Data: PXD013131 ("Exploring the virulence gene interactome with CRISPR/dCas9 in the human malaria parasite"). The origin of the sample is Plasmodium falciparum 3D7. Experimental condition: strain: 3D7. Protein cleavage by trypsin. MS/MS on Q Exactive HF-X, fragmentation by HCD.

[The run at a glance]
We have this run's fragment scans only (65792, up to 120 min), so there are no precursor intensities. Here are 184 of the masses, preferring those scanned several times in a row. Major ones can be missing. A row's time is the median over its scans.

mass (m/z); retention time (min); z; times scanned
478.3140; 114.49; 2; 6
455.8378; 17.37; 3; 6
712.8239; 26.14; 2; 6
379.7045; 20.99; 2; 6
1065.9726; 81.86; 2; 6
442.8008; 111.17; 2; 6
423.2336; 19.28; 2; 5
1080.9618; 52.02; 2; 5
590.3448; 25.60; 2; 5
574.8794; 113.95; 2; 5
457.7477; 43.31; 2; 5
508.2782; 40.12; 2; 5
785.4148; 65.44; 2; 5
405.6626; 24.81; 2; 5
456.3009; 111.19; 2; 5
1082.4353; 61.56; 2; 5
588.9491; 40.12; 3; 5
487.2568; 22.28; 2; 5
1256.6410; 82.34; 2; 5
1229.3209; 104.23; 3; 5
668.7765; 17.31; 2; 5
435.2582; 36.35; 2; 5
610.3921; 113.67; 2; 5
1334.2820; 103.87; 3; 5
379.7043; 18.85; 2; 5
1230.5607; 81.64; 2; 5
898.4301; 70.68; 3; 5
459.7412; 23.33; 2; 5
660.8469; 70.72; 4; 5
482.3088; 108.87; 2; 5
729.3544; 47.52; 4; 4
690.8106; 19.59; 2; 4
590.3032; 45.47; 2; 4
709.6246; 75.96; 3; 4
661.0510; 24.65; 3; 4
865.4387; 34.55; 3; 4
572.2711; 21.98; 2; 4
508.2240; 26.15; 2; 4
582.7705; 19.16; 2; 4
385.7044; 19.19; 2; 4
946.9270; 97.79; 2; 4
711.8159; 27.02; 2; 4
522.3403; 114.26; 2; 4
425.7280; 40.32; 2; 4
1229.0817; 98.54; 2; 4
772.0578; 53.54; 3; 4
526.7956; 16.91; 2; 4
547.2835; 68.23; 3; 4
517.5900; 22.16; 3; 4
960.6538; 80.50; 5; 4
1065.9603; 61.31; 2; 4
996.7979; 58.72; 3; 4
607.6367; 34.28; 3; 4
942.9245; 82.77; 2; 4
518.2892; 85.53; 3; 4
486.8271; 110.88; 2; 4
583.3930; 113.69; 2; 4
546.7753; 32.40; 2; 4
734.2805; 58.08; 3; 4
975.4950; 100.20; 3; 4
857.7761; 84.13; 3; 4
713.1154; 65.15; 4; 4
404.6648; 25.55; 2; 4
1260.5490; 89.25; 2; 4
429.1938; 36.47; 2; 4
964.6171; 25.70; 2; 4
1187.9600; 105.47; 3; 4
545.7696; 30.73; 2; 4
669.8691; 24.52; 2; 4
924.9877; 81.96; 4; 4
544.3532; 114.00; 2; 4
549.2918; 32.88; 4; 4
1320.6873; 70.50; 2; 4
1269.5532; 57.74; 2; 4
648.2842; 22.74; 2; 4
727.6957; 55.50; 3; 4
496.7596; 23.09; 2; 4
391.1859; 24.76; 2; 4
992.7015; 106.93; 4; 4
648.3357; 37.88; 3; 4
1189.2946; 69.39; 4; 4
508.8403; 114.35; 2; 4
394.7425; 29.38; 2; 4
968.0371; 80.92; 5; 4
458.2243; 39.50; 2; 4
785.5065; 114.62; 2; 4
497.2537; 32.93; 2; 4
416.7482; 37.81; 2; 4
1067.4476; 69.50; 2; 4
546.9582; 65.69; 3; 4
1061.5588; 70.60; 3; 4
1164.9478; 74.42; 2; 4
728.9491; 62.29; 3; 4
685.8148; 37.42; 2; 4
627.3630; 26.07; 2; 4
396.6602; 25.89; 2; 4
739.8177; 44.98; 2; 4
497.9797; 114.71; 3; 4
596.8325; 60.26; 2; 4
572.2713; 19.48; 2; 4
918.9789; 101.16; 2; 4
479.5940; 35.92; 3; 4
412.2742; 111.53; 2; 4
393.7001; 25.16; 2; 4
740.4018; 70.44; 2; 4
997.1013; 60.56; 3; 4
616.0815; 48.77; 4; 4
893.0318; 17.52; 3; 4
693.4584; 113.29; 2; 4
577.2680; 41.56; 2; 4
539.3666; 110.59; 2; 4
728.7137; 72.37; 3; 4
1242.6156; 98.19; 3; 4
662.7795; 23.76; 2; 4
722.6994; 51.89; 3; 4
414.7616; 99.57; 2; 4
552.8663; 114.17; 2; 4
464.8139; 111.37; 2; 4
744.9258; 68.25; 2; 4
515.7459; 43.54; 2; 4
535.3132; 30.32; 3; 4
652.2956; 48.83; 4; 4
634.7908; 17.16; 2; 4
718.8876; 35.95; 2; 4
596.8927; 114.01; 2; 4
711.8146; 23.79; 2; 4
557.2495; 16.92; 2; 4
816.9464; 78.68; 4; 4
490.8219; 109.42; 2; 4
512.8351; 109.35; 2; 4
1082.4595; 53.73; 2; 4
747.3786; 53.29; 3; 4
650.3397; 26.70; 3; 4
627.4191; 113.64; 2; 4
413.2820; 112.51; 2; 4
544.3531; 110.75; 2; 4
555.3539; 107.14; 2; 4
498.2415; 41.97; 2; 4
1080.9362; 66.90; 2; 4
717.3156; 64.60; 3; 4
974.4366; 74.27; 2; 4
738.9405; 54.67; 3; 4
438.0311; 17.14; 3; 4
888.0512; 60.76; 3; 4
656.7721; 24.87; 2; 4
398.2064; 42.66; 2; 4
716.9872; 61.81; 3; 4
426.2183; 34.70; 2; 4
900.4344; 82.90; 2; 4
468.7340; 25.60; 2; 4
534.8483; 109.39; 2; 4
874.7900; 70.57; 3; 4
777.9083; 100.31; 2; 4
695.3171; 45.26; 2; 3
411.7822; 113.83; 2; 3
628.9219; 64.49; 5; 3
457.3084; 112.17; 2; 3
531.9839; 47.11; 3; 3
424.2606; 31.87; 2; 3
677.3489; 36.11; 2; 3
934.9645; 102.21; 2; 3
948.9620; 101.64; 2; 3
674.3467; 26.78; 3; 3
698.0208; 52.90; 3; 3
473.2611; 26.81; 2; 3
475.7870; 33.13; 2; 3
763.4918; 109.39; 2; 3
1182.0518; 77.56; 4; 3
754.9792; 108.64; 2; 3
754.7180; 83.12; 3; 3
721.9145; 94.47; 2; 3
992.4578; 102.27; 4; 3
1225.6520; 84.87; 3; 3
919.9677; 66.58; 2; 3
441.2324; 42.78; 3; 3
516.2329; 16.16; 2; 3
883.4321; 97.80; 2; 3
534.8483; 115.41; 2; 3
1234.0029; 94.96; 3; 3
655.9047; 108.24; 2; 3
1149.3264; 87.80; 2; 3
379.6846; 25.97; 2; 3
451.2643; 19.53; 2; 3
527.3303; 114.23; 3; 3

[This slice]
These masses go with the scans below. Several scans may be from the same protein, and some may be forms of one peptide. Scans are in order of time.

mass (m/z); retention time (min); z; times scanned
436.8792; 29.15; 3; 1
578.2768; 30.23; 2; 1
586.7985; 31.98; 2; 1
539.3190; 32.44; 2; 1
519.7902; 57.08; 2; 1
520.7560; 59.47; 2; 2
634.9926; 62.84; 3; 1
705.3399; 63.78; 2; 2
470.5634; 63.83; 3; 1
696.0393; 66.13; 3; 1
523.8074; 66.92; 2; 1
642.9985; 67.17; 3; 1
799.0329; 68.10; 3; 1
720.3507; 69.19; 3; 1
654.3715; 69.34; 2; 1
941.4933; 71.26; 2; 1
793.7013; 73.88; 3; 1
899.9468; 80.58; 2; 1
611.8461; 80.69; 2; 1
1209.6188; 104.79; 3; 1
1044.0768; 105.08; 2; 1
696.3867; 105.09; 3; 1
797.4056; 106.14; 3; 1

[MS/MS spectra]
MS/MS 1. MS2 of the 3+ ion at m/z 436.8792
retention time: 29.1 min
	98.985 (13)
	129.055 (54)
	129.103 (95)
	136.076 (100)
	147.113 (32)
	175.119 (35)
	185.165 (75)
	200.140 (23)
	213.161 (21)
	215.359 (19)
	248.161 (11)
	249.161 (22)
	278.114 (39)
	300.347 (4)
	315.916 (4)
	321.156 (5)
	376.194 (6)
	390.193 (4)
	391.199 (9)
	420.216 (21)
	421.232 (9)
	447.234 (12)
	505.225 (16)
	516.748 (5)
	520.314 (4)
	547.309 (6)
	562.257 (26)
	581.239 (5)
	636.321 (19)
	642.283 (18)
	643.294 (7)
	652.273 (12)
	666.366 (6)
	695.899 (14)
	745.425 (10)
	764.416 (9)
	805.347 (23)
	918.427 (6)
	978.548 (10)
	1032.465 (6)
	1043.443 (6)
Peptide: IYNIYHDNEK
Conf.: 99%
Interpreted peaks: y1 at 147.11; y3 at 390.19; y4 at 505.23; y5 at 642.28; y6 at 805.35; y7 at 918.43; y8 at 1032.47; y8(2+) at 516.75; b3 at 391.20; y1-18 at 129.10; a2 at 249.16; immonium Y at 136.08

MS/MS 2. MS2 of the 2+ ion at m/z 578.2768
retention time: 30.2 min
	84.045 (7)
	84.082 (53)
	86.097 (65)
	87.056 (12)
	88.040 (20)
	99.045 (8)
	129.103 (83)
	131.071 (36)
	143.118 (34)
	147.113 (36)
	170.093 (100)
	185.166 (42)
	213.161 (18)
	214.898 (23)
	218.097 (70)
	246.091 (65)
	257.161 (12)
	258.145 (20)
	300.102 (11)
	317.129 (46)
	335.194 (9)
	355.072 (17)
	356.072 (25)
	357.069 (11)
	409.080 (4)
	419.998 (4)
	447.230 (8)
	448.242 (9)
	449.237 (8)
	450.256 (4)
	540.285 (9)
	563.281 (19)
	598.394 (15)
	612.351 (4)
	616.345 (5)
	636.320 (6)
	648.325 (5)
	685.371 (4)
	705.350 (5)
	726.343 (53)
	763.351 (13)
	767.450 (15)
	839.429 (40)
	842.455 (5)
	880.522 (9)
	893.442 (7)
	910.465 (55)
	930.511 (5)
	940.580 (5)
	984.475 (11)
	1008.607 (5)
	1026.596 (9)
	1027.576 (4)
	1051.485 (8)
Peptide: NMALYNNSTK
Conf.: 99%
Interpreted peaks: y1 at 147.11; y3 at 335.19; y4 at 449.24; y5 at 563.28; y6 at 726.34; y7 at 839.43; y8 at 910.47; b2 at 246.09; b3 at 317.13; y1-18 at 129.10; y8-17 at 893.44; b3-17 at 300.10; a1 at 87.06; a2 at 218.10; immonium K-17 at 84.08; immonium L/I at 86.10

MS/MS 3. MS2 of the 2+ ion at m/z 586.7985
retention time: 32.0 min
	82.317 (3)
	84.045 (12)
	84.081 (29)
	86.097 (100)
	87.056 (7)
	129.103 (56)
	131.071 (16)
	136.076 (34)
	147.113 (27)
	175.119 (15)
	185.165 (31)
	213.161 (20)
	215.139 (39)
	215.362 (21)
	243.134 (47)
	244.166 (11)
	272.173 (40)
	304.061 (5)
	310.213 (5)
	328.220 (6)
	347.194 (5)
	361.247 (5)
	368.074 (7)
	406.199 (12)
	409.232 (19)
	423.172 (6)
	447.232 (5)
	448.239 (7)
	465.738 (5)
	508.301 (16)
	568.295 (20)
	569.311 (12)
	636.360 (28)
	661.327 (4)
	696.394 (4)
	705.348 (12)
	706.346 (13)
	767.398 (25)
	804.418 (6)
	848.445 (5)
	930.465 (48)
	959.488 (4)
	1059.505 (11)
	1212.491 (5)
Peptide: IEYMQVHPR
Conf.: 99%
Interpreted peaks: y1 at 175.12; y2 at 272.17; y3 at 409.23; y4 at 508.30; y5 at 636.36; y6 at 767.40; y7 at 930.47; y7(2+) at 465.74; y8 at 1059.51; b2 at 243.13; b3 at 406.20; a2 at 215.14; int(YMQ) at 423.17; immonium E-18 at 84.05; immonium L/I at 86.10; immonium Y at 136.08

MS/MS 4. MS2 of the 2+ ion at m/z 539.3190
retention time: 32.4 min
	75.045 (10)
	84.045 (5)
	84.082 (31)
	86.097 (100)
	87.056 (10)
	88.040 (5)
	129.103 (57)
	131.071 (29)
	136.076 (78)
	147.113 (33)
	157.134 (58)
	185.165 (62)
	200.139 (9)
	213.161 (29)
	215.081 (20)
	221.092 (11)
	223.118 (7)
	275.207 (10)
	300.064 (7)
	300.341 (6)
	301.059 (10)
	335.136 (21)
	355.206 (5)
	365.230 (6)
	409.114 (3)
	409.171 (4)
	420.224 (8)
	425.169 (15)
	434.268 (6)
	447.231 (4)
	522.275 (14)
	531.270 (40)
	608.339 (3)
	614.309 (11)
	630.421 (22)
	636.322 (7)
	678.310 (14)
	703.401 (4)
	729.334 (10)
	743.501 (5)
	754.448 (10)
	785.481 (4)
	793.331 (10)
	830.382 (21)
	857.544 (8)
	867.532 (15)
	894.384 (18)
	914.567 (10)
Peptide: YGNILLEKK
Conf.: 99%
Interpreted peaks: y1 at 147.11; y2 at 275.21; y5 at 630.42; y6 at 743.50; y7 at 857.54; y8 at 914.57; b2 at 221.09; b3 at 335.14; y1-18 at 129.10; immonium E-18 at 84.05; immonium K-17 at 84.08; immonium L/I at 86.10; immonium N at 87.06; immonium Y at 136.08

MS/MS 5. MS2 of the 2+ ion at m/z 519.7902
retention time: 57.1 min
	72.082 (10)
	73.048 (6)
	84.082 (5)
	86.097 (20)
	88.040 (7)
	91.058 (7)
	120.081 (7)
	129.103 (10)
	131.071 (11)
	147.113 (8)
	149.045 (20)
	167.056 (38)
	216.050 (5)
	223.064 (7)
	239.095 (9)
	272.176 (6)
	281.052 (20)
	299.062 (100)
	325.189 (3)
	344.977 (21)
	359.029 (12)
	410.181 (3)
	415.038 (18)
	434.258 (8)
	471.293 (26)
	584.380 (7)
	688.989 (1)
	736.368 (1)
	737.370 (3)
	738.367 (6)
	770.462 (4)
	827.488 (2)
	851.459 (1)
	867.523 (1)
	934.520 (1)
Peptide: NGPWIPNLK
Conf.: 99%
Interpreted peaks: y1 at 147.11; y4 at 471.29; y5 at 584.38; y6 at 770.46; y7 at 867.52; y7(2+) at 434.26; y1-18 at 129.10; immonium K-17 at 84.08; immonium L/I at 86.10

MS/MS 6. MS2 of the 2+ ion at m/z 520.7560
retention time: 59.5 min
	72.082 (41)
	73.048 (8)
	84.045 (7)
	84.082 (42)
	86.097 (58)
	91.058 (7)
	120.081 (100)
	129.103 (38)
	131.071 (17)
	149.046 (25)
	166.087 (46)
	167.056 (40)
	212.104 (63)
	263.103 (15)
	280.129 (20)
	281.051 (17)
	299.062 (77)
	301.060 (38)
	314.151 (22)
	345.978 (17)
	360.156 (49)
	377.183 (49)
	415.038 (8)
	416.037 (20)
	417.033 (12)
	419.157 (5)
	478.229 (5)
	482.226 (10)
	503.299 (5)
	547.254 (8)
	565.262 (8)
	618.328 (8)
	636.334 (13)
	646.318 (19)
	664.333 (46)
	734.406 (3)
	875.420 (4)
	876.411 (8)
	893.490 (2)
Peptide: KSDFSVPNF
Conf.: 99%
Interpreted peaks: y1 at 166.09; y2 at 280.13; y3 at 377.18; b4 at 478.23; b5 at 565.26; b6 at 664.33; b8 at 875.42; y2-17 at 263.10; y3-17 at 360.16; b5-18 at 547.25; b6-18 at 646.32; a6 at 636.33; int(PN) at 212.10; immonium V at 72.08; immonium K-17 at 84.08; immonium F at 120.08

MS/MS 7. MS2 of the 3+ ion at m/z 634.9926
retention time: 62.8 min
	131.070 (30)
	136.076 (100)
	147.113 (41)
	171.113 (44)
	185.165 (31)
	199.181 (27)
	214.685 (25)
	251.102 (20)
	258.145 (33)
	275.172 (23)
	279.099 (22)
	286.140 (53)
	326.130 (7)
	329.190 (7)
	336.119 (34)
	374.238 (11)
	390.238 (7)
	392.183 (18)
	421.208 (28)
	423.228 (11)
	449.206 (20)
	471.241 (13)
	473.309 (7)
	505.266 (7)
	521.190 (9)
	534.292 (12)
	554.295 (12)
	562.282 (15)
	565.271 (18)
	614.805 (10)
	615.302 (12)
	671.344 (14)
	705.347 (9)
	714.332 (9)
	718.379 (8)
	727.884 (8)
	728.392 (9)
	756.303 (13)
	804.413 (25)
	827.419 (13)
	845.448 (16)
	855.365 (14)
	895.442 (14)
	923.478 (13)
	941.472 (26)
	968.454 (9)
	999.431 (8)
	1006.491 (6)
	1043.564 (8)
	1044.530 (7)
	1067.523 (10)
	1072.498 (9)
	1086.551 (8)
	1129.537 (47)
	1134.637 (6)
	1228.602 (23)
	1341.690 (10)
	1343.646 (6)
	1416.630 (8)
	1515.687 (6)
Peptide: LGDYLLVGMHSDEVVQK
Conf.: 99%
Interpreted peaks: y1 at 147.11; y2 at 275.17; y3 at 374.24; y4 at 473.31; y7 at 804.41; y8 at 941.47; y8(2+) at 471.24; y9 at 1072.50; y10 at 1129.54; y10(2+) at 565.27; y11 at 1228.60; y11(2+) at 614.81; y12 at 1341.69; y12(2+) at 671.34; y13(2+) at 727.88; y16(2+) at 895.44; b2 at 171.11; b3 at 286.14; b4 at 449.21; b5 at 562.28; a3 at 258.15; a4 at 421.21; a5 at 534.29; int(DY-28) at 251.10; int(DY) at 279.10; int(GMH) at 326.13; int(GDY) at 336.12; int(YLL) at 390.24; int(DYL) at 392.18; int(DYLL) at 505.27; immonium Y at 136.08; y11(2+) 13C at 615.30; y13(2+) 13C at 728.39

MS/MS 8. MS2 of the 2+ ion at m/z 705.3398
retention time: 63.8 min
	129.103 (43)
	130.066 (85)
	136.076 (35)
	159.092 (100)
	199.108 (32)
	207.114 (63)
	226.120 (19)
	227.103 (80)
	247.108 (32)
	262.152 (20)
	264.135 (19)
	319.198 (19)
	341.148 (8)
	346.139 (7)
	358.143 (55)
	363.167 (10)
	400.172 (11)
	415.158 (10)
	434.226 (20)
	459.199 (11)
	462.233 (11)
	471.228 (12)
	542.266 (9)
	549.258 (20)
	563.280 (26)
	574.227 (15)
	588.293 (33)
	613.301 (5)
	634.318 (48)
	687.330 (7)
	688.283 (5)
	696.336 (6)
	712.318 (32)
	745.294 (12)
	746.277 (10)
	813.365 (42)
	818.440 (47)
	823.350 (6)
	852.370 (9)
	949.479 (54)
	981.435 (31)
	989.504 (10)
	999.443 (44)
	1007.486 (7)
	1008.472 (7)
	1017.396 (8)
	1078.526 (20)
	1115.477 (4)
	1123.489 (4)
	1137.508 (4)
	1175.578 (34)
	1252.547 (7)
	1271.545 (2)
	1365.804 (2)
Peptide: SFPEMLAATAESR
Conf.: 99%
Interpreted peaks: y2 at 262.15; y4 at 462.23; y5 at 563.28; y6 at 634.32; y8 at 818.44; y9 at 949.48; y10 at 1078.53; y11 at 1175.58; y11(2+) at 588.29; a2 at 207.11; precursor-18(2+) at 696.34; int(PEM) at 358.14; int(PEML) at 471.23; int(PEMLA) at 542.27; int(PEMLAA) at 613.30

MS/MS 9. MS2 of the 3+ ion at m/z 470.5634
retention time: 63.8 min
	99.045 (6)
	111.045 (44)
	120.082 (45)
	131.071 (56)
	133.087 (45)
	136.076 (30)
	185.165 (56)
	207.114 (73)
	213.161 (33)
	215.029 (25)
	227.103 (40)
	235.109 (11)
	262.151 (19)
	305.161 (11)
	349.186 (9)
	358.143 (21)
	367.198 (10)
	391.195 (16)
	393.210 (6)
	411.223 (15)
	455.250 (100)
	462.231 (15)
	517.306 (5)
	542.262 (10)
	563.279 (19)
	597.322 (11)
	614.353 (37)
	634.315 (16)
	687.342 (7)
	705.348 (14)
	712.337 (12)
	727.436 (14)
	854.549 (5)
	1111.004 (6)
The same neutral mass as scan 8, at another charge and at about the same time. Recurring here: scan 8's y2, y4, y5 and y6.
Peptide: SFPEMLAATAESR
Conf.: 99%
Interpreted peaks: y2 at 262.15; y3 at 391.20; y4 at 462.23; y5 at 563.28; y6 at 634.32; y7 at 705.35; b2 at 235.11; y7-18 at 687.34; a2 at 207.11; int(PEM) at 358.14; int(PEMLA) at 542.26; immonium F at 120.08

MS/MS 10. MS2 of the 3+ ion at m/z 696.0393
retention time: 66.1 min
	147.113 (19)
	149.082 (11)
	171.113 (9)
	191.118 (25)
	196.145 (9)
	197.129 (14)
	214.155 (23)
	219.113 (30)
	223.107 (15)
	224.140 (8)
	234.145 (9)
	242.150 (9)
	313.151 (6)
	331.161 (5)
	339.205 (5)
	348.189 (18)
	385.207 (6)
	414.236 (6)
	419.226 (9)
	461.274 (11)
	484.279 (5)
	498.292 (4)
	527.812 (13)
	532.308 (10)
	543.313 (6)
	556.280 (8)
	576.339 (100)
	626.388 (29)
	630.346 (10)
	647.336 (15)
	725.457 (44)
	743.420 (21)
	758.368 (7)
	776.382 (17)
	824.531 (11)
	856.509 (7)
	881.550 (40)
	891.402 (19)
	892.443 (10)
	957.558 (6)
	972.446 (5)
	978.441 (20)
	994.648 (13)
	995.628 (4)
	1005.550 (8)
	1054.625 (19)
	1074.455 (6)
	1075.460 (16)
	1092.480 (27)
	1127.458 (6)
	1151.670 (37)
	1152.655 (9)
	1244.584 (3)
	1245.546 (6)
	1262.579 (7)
Peptide: KLGDIVVVGINSDEDALNSK
Conf.: 99%
Interpreted peaks: y1 at 147.11; y2 at 234.15; y3 at 348.19; y4 at 461.27; y5 at 532.31; y6 at 647.34; y7 at 776.38; y8 at 891.40; y9 at 978.44; y10 at 1092.48; y12 at 1262.58; b4 at 414.24; b6 at 626.39; b7 at 725.46; b8 at 824.53; b9 at 881.55; y3-17 at 331.16; y7-18 at 758.37; y10-17 at 1075.46; y12-18 at 1244.58; y12-17 at 1245.55; int(LG) at 171.11; int(GDIV) at 385.21
Another precursor seems to contribute: QLPPTIISPDAIK (2+), giving b2 at 242.15; b3 at 339.21; y5 at 543.31; y6 at 630.35; y8 at 856.51; y9 at 957.56; y11 at 1151.67

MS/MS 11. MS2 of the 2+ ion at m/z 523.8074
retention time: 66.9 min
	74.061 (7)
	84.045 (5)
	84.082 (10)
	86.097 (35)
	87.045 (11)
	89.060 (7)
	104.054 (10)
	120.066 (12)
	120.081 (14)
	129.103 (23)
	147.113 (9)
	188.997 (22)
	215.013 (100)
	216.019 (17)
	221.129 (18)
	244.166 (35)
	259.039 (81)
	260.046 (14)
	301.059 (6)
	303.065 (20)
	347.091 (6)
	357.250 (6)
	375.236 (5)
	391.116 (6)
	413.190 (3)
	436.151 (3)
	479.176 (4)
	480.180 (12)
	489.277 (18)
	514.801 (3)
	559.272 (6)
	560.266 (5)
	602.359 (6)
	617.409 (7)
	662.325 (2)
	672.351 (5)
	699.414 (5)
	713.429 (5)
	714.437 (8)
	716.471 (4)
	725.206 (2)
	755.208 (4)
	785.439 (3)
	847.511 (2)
Peptide: QAMVFLLPK
Conf.: 99%
Interpreted peaks: y1 at 147.11; y2 at 244.17; y3 at 357.25; y5 at 617.41; y6 at 716.47; y7 at 847.51; y1-18 at 129.10; b4-17 at 413.19; b5-18 at 559.27; b6-18 at 672.35; b7-18 at 785.44; precursor-18(2+) at 514.80; immonium Q-17 at 84.05; immonium K-17 at 84.08; immonium L/I at 86.10; immonium M at 104.05; immonium F at 120.08

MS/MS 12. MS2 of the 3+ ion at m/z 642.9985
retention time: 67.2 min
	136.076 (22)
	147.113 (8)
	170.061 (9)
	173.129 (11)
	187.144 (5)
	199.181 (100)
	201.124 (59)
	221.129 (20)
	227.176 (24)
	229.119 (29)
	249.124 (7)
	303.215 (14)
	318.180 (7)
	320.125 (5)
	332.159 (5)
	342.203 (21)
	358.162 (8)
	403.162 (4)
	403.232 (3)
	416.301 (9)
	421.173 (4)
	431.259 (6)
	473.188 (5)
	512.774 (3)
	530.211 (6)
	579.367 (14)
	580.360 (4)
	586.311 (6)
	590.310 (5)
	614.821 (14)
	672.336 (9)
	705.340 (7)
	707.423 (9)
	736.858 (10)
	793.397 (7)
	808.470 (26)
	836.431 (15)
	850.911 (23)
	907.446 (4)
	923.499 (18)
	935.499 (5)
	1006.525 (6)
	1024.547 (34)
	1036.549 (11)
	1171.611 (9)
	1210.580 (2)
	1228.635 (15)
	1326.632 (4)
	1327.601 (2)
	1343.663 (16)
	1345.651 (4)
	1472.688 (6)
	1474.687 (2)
Peptide: LIDLEDGFTDTQYIRK
Conf.: 99%
Interpreted peaks: y1 at 147.11; y2 at 303.22; y3 at 416.30; y4 at 579.37; y5 at 707.42; y6 at 808.47; y7 at 923.50; y8 at 1024.55; y8(2+) at 512.77; y9 at 1171.61; y9(2+) at 586.31; y10 at 1228.64; y10(2+) at 614.82; y11 at 1343.66; y11(2+) at 672.34; y12(2+) at 736.86; y13(2+) at 793.40; y14(2+) at 850.91; y15(2+) at 907.45; b2 at 227.18; b3 at 342.20; y8-18 at 1006.53; y11-17 at 1326.63; a2 at 199.18; int(ID-28) at 201.12; int(FT-28) at 221.13; int(ID) at 229.12; int(FT) at 249.12; int(DGF) at 320.13; int(DLE) at 358.16; int(DGFT) at 421.17; int(DLED) at 473.19; immonium Y at 136.08

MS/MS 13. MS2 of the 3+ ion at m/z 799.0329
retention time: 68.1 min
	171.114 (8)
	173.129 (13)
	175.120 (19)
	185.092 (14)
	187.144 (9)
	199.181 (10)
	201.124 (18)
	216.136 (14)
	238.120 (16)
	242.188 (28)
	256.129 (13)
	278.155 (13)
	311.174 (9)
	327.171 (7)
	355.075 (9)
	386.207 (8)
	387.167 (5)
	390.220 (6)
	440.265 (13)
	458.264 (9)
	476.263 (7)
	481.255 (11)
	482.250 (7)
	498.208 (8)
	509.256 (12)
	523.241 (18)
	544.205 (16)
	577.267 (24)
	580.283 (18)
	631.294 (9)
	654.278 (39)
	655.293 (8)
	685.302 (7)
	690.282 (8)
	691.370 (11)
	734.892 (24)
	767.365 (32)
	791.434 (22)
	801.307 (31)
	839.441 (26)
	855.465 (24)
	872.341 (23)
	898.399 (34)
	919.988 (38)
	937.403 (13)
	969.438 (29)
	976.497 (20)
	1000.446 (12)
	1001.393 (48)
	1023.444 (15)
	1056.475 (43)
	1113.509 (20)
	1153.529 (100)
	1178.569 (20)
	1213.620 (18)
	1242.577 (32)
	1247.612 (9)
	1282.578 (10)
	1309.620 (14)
Peptide: IKPPSM(+15.99)DEQAEPSAMLMNMMK
Conf.: 99%
Interpreted peaks: y2 at 278.16; y4 at 523.24; y5 at 654.28; y6 at 767.37; y7 at 898.40; y8 at 969.44; y9 at 1056.48; y10 at 1153.53; y10(2+) at 577.27; y11 at 1282.58; b2 at 242.19; b10 at 1113.51; b11 at 1242.58; b6-17(2+) at 327.17; b11-64 at 1178.57; int(PSA-18) at 238.12; int(PSA) at 256.13; int(PSAMLM) at 631.29

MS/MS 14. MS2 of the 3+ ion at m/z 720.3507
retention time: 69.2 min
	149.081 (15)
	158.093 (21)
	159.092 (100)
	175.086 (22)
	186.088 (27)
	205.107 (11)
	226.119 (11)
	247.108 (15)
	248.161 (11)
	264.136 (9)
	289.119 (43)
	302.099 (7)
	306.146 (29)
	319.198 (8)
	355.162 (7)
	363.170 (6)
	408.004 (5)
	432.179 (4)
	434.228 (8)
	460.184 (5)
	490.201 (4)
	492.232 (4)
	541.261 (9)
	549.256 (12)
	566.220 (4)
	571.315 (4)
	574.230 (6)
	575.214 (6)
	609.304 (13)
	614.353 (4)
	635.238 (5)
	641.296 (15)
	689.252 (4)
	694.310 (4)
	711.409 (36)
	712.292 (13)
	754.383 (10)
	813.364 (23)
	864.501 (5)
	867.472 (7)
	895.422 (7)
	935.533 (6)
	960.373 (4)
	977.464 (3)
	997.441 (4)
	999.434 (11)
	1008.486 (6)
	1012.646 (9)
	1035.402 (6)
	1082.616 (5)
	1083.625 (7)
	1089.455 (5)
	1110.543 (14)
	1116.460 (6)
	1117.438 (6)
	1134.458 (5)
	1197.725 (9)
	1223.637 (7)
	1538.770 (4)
Peptide: NAGYNTTDVLNELINEHNK
Conf.: 90%
Interpreted peaks: y4(2+) at 264.14; y5 at 641.30; y6 at 754.38; y7 at 867.47; y9 at 1110.54; y10 at 1223.64; y13 at 1538.77; b2 at 186.09; a2 at 158.09

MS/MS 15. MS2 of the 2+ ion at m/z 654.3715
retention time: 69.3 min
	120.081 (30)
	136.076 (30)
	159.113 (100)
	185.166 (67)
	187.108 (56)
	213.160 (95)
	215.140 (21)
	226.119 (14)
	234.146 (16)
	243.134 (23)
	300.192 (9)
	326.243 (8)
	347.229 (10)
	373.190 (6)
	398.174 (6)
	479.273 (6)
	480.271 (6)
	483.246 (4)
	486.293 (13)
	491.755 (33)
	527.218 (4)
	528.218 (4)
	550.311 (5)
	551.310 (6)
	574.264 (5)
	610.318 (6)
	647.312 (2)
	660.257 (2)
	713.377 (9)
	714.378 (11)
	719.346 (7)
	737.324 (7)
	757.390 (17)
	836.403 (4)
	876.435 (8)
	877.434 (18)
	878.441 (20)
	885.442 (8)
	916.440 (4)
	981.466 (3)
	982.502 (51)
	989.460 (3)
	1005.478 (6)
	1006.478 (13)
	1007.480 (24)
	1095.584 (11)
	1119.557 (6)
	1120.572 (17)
Peptide: IVLPQFSNYVK
Conf.: 99%
Interpreted peaks: y5 at 610.32; y6 at 757.39; y7 at 885.44; y8 at 982.50; y8(2+) at 491.76; y9 at 1095.58; b2 at 213.16; b3 at 326.24; y8-17(2+) at 483.25; a2 at 185.17; int(PQ) at 226.12; int(PQF) at 373.19; int(PQFSN) at 574.26; int(PQFSNY) at 737.32; immonium F at 120.08; immonium Y at 136.08

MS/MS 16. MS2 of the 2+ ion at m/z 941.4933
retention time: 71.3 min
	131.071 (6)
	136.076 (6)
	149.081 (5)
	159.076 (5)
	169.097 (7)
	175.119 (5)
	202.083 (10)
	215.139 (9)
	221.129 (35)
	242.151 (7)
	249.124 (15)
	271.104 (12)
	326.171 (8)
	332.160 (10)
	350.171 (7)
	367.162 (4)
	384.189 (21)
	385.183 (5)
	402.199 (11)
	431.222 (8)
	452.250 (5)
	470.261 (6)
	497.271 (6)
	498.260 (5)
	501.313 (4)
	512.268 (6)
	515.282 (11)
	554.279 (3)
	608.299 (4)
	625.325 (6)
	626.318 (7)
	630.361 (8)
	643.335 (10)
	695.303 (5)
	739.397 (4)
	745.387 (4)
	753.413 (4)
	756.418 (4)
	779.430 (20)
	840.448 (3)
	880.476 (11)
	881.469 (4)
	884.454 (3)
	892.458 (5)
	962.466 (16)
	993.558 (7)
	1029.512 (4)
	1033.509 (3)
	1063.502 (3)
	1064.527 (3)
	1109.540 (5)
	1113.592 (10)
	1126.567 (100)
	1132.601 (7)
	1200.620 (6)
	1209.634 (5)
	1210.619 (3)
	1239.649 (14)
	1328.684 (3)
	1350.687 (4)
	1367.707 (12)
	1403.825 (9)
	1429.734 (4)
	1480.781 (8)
Peptide: NSSLLQIPHFDENIVR
Conf.: 99%
Interpreted peaks: y1 at 175.12; y4 at 501.31; y5 at 630.36; y6 at 745.39; y7 at 892.46; y8 at 1029.51; y9 at 1126.57; y10 at 1239.65; y11 at 1367.71; y12 at 1480.78; b2 at 202.08; b4 at 402.20; b5 at 515.28; b6 at 643.34; b7 at 756.42; y9-17 at 1109.54; y11-17 at 1350.69; b3-18 at 271.10; b4-18 at 384.19; b5-18 at 497.27; b5-17 at 498.26; b6-18 at 625.33; b6-17 at 626.32; b7-17 at 739.40; int(LQ) at 242.15

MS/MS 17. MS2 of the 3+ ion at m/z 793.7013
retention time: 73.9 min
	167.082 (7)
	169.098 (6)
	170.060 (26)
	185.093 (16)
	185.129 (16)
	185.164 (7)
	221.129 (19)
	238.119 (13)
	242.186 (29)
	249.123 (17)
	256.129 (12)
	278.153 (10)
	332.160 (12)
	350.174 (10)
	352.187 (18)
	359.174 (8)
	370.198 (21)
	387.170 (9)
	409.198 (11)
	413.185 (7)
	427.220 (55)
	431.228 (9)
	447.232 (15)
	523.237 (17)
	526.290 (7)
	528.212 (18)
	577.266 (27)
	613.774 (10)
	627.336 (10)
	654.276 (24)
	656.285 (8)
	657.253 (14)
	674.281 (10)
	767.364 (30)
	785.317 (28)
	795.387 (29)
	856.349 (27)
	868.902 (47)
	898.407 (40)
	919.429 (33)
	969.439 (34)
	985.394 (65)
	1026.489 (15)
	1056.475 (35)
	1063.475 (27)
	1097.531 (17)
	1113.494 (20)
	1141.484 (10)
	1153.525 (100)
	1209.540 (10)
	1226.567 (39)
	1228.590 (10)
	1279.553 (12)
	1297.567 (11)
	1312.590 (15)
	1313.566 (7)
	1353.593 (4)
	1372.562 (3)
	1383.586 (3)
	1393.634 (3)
Compared with scan 13, this peptide measures about 15.99 Da lighter. Shared peaks include scan 13's y4, y5, y6, y7, y8, y9, y10 and y10(2+). Shifted by that mass: that scan's b10 to 1097.53, b11 to 1226.57.
Peptide: IKPPSMDEQAEPSAMLMNMMK
Conf.: 99%
Interpreted peaks: y2 at 278.15; y3 at 409.20; y4 at 523.24; y5 at 654.28; y6 at 767.36; y7 at 898.41; y8 at 969.44; y9 at 1056.48; y10 at 1153.53; y10(2+) at 577.27; y12 at 1353.59; b2 at 242.19; b9 at 1026.49; b10 at 1097.53; b11 at 1226.57; b11-17 at 1209.54; b13-17 at 1393.63; int(PSA-18) at 238.12; int(PSA) at 256.13; int(LMN) at 359.17; int(PSAM) at 387.17; int(PPSM) at 413.19; int(PPSMD) at 528.21; int(PPSMDE) at 657.25

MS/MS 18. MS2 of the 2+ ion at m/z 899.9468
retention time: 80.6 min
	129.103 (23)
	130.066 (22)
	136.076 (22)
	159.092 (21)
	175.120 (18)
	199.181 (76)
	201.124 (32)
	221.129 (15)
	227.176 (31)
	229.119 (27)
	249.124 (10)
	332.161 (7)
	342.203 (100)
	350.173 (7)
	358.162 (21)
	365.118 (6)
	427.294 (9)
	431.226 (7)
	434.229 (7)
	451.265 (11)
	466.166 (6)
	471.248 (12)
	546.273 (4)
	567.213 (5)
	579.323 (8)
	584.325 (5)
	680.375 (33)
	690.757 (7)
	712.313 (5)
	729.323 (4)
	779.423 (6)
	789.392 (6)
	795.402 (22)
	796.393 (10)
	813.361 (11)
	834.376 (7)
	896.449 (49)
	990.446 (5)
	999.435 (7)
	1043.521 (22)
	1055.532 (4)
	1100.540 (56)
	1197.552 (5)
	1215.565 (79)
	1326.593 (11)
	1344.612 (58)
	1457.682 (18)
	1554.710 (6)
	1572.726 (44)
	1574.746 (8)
Against scan 12, this peptide measures about 128.09 Da lighter. The peaks in common include that scan's b2 and b3. Moved by the same mass: scan 12's y2 to 175.12 (y1 here), y4 to 451.27 (y3 here), y5 to 579.32 (y4 here), y6 to 680.38 (y5 here), y7 to 795.40 (y6 here).
Peptide: LIDLEDGFTDTQYIR
Conf.: 99%
Interpreted peaks: y1 at 175.12; y3 at 451.27; y4 at 579.32; y5 at 680.38; y6 at 795.40; y7 at 896.45; y8 at 1043.52; y9 at 1100.54; y10 at 1215.57; y11 at 1344.61; y12 at 1457.68; y13 at 1572.73; b2 at 227.18; b3 at 342.20; b5 at 584.33; y10-18 at 1197.55; y11-18 at 1326.59; y13-18 at 1554.71; a2 at 199.18; int(ID-28) at 201.12; int(FT-28) at 221.13; int(ID) at 229.12; int(FT) at 249.12; int(DLE) at 358.16; int(IDLE) at 471.25; immonium Y at 136.08

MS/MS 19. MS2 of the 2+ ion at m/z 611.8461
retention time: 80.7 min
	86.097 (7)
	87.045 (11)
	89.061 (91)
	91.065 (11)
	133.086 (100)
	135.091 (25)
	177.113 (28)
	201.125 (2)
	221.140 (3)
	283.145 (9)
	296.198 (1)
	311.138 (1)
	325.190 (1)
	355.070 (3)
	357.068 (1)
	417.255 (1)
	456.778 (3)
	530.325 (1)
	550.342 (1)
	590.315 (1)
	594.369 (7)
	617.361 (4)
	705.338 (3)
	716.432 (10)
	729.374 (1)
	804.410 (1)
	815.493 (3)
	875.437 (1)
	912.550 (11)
Peptide: YFPVVSLLER
Conf.: 90%
Interpreted peaks: y4 at 530.33; y5 at 617.36; y6 at 716.43; y7 at 815.49; y8 at 912.55; y8(2+) at 456.78; b2 at 311.14; a2 at 283.15; immonium L/I at 86.10

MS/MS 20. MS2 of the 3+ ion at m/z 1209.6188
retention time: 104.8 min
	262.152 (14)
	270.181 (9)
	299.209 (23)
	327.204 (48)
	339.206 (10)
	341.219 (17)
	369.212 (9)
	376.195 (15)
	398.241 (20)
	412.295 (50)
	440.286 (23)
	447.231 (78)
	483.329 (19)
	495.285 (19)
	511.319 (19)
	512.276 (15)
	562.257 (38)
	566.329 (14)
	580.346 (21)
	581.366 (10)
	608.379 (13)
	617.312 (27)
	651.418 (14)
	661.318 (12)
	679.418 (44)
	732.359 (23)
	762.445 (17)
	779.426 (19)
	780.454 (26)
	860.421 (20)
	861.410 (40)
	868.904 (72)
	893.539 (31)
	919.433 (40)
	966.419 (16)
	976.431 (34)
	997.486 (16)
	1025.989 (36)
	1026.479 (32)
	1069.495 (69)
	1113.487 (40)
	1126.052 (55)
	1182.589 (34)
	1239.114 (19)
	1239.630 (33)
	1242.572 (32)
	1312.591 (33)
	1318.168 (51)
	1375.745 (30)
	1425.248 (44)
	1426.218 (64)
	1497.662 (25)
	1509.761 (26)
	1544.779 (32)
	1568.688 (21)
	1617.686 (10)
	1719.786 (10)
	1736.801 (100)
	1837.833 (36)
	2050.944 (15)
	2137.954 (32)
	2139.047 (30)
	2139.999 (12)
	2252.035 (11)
Peptide: unassigned

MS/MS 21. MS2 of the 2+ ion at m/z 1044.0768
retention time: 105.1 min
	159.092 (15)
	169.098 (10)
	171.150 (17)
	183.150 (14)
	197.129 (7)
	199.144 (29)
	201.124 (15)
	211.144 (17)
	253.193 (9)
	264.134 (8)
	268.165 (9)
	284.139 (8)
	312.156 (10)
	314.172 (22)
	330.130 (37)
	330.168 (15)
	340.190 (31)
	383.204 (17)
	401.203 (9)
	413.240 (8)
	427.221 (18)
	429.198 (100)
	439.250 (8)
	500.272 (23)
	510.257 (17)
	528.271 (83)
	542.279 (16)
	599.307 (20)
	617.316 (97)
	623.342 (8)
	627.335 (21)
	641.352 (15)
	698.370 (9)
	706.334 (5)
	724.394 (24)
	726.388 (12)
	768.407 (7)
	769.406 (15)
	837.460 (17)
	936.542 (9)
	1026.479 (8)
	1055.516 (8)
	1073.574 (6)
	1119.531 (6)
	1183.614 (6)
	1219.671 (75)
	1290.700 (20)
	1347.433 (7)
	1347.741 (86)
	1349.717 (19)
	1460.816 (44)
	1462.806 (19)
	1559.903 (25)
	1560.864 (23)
Peptide: VVDDVVIGAPWVITESFIK
Conf.: 99%
Interpreted peaks: y5 at 623.34; y6 at 724.39; y7 at 837.46; y8 at 936.54; y10 at 1219.67; y11 at 1290.70; y12 at 1347.74; y13 at 1460.82; y14 at 1559.90; b2 at 199.14; b3 at 314.17; b4 at 429.20; b5 at 528.27; b6 at 627.34; b5-18 at 510.26; a2 at 171.15; a4 at 401.20; a5 at 500.27; int(AP) at 169.10; int(PW) at 284.14; int(VDD) at 330.13; int(PWVITE) at 726.39; immonium W at 159.09

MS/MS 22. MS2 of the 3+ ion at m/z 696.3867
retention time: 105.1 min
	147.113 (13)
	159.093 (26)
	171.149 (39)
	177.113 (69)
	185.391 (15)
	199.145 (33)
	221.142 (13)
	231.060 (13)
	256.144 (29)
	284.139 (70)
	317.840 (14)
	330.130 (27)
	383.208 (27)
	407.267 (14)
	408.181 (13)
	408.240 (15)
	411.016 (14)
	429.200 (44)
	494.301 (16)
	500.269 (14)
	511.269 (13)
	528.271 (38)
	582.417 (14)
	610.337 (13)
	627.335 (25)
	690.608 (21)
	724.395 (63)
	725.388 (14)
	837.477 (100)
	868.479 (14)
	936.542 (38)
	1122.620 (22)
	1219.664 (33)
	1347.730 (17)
The same neutral mass as scan 21, in a different charge state and at about the same time. The peaks in common include that scan's b4, b5, b6, y6, y7, y8, y10 and y12.
Peptide: VVDDVVIGAPWVITESFIK
Conf.: 99%
Interpreted peaks: y1 at 147.11; y3 at 407.27; y4 at 494.30; y6 at 724.40; y7 at 837.48; y8 at 936.54; y9 at 1122.62; y10 at 1219.66; y10(2+) at 610.34; y12 at 1347.73; b2 at 199.15; b4 at 429.20; b5 at 528.27; b6 at 627.34; b9 at 868.48; a2 at 171.15; a5 at 500.27; int(DD) at 231.06; int(PW-28) at 256.14; int(PW) at 284.14; int(VDD) at 330.13; int(PWV) at 383.21; immonium W at 159.09

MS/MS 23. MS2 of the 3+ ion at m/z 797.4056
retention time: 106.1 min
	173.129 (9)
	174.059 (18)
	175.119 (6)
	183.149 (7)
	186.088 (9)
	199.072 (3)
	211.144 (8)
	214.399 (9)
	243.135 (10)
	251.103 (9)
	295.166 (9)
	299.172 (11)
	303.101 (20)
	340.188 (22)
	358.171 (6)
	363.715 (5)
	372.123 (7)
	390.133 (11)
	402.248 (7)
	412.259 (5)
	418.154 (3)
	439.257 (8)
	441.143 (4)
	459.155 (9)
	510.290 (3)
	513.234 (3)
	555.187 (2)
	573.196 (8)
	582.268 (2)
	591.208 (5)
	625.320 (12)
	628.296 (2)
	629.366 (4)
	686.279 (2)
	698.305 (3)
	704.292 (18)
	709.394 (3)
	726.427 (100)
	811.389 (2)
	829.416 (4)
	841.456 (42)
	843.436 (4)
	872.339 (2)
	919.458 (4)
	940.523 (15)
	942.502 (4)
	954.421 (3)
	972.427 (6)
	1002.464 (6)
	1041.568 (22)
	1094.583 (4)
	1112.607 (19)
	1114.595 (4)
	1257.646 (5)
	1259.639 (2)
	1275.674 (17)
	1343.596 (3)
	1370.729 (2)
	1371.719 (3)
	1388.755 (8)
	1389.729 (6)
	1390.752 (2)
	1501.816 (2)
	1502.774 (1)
Peptide: (+42.01)-MESSNIGQILYATVDPNINIR
Conf.: 99%
Interpreted peaks: y1 at 175.12; y3 at 402.25; y6 at 726.43; y6(2+) at 363.72; y7 at 841.46; y8 at 940.52; y9 at 1041.57; y10 at 1112.61; y11 at 1275.67; y12 at 1388.76; b1 at 174.06; b2 at 303.10; b3 at 390.13; b5 at 591.21; b6 at 704.29; b9 at 1002.46; y6-17 at 709.39; y12-17 at 1371.72; b3-18 at 372.12; b4-18 at 459.16; b5-18 at 573.20; b6-18 at 686.28; b8-17 at 872.34; int(GQ) at 186.09; int(IGQ) at 299.17; int(IGQI) at 412.26

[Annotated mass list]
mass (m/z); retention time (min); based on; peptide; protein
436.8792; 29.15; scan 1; IYNIYHDNEK; RNA-binding protein, putative (C0H570)
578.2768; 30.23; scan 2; NMALYNNSTK; RNA-binding protein, putative (C0H570)
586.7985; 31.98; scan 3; IEYMQVHPR; Inner membrane complex protein (A0A5K1K8Y1)
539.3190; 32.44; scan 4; YGNILLEKK; Inner membrane complex protein (A0A5K1K8Y1)
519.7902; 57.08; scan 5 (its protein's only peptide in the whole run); NGPWIPNLK; Cell cycle regulator protein, putative (Q8I3H2) (rests on one peptide)
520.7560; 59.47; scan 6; KSDFSVPNF; Calcyclin-binding protein (Q8I542)
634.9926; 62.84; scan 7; LGDYLLVGMHSDEVVQK; ethanolamine-phosphate cytidylyltransferase (Q8IDM2)
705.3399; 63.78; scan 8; SFPEMLAATAESR; Translocation protein SEC63, putative (Q8IEC8)
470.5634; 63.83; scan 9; SFPEMLAATAESR; Translocation protein SEC63, putative (Q8IEC8)
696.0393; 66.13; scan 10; KLGDIVVVGINSDEDALNSK; ethanolamine-phosphate cytidylyltransferase (Q8IDM2)
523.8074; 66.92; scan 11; QAMVFLLPK; Importin subunit beta, putative (Q8IAY9)
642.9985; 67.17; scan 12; LIDLEDGFTDTQYIRK; Plasmodium RESA N-terminal domain-containing protein (Q8I207)
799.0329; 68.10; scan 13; IKPPSM(+15.99)DEQAEPSAMLMNMMK; Calcyclin-binding protein (Q8I542)
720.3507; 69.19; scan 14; NAGYNTTDVLNELINEHNK; T-complex protein 1 subunit theta (O96220)
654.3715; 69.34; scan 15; IVLPQFSNYVK; Inner membrane complex protein (A0A5K1K8Y1)
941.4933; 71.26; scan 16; NSSLLQIPHFDENIVR; Translocation protein SEC63, putative (Q8IEC8)
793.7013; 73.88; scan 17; IKPPSMDEQAEPSAMLMNMMK; Calcyclin-binding protein (Q8I542)
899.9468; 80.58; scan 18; LIDLEDGFTDTQYIR; Plasmodium RESA N-terminal domain-containing protein (Q8I207)
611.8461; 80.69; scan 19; YFPVVSLLER; ethanolamine-phosphate cytidylyltransferase (Q8IDM2)
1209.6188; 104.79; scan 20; no label; -
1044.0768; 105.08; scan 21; VVDDVVIGAPWVITESFIK; ethanolamine-phosphate cytidylyltransferase (Q8IDM2)
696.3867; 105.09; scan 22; VVDDVVIGAPWVITESFIK; ethanolamine-phosphate cytidylyltransferase (Q8IDM2)
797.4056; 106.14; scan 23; (+42.01)-MESSNIGQILYATVDPNINIR; Importin subunit beta, putative (Q8IAY9)

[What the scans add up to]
- Scans 1 and 2: 2 peptides of RNA-binding protein, putative (PF3D7_0929200, C0H570). These scans cover residues 71-80 and 194-203 of its 289 residues.
- Scans 3, 4 and 15: 3 peptides of Inner membrane complex protein (PF3D7_1345600, A0A5K1K8Y1). These scans cover residues 280-288, 326-334 and 354-364 of its 370 residues.
- Scans 6, 13 and 17: 2 peptides of Calcyclin-binding protein (PF3D7_1238100, Q8I542). These scans cover residues 175-195 and 220-228 of its 228 residues.
- Scans 7, 10, 19, 21 and 22: 4 peptides of ethanolamine-phosphate cytidylyltransferase (PF3D7_1347700, Q8IDM2). These scans cover residues 155-174, 432-448, 453-462 and 471-489 of its 573 residues.
- Scans 8, 9 and 16: 2 peptides of Translocation protein SEC63, putative (PF3D7_1318800, Q8IEC8). These scans cover residues 272-284 and 387-402 of its 651 residues.
- Scans 11 and 23: 2 peptides of Importin subunit beta, putative (PF3D7_0815200, Q8IAY9). These scans cover residues 1-21 and 321-329 of its 877 residues.
- Scans 12 and 18: 2 peptides of Plasmodium RESA N-terminal domain-containing protein (PF3D7_0401800, Q8I207). These scans cover residues 438-453 of its 560 residues.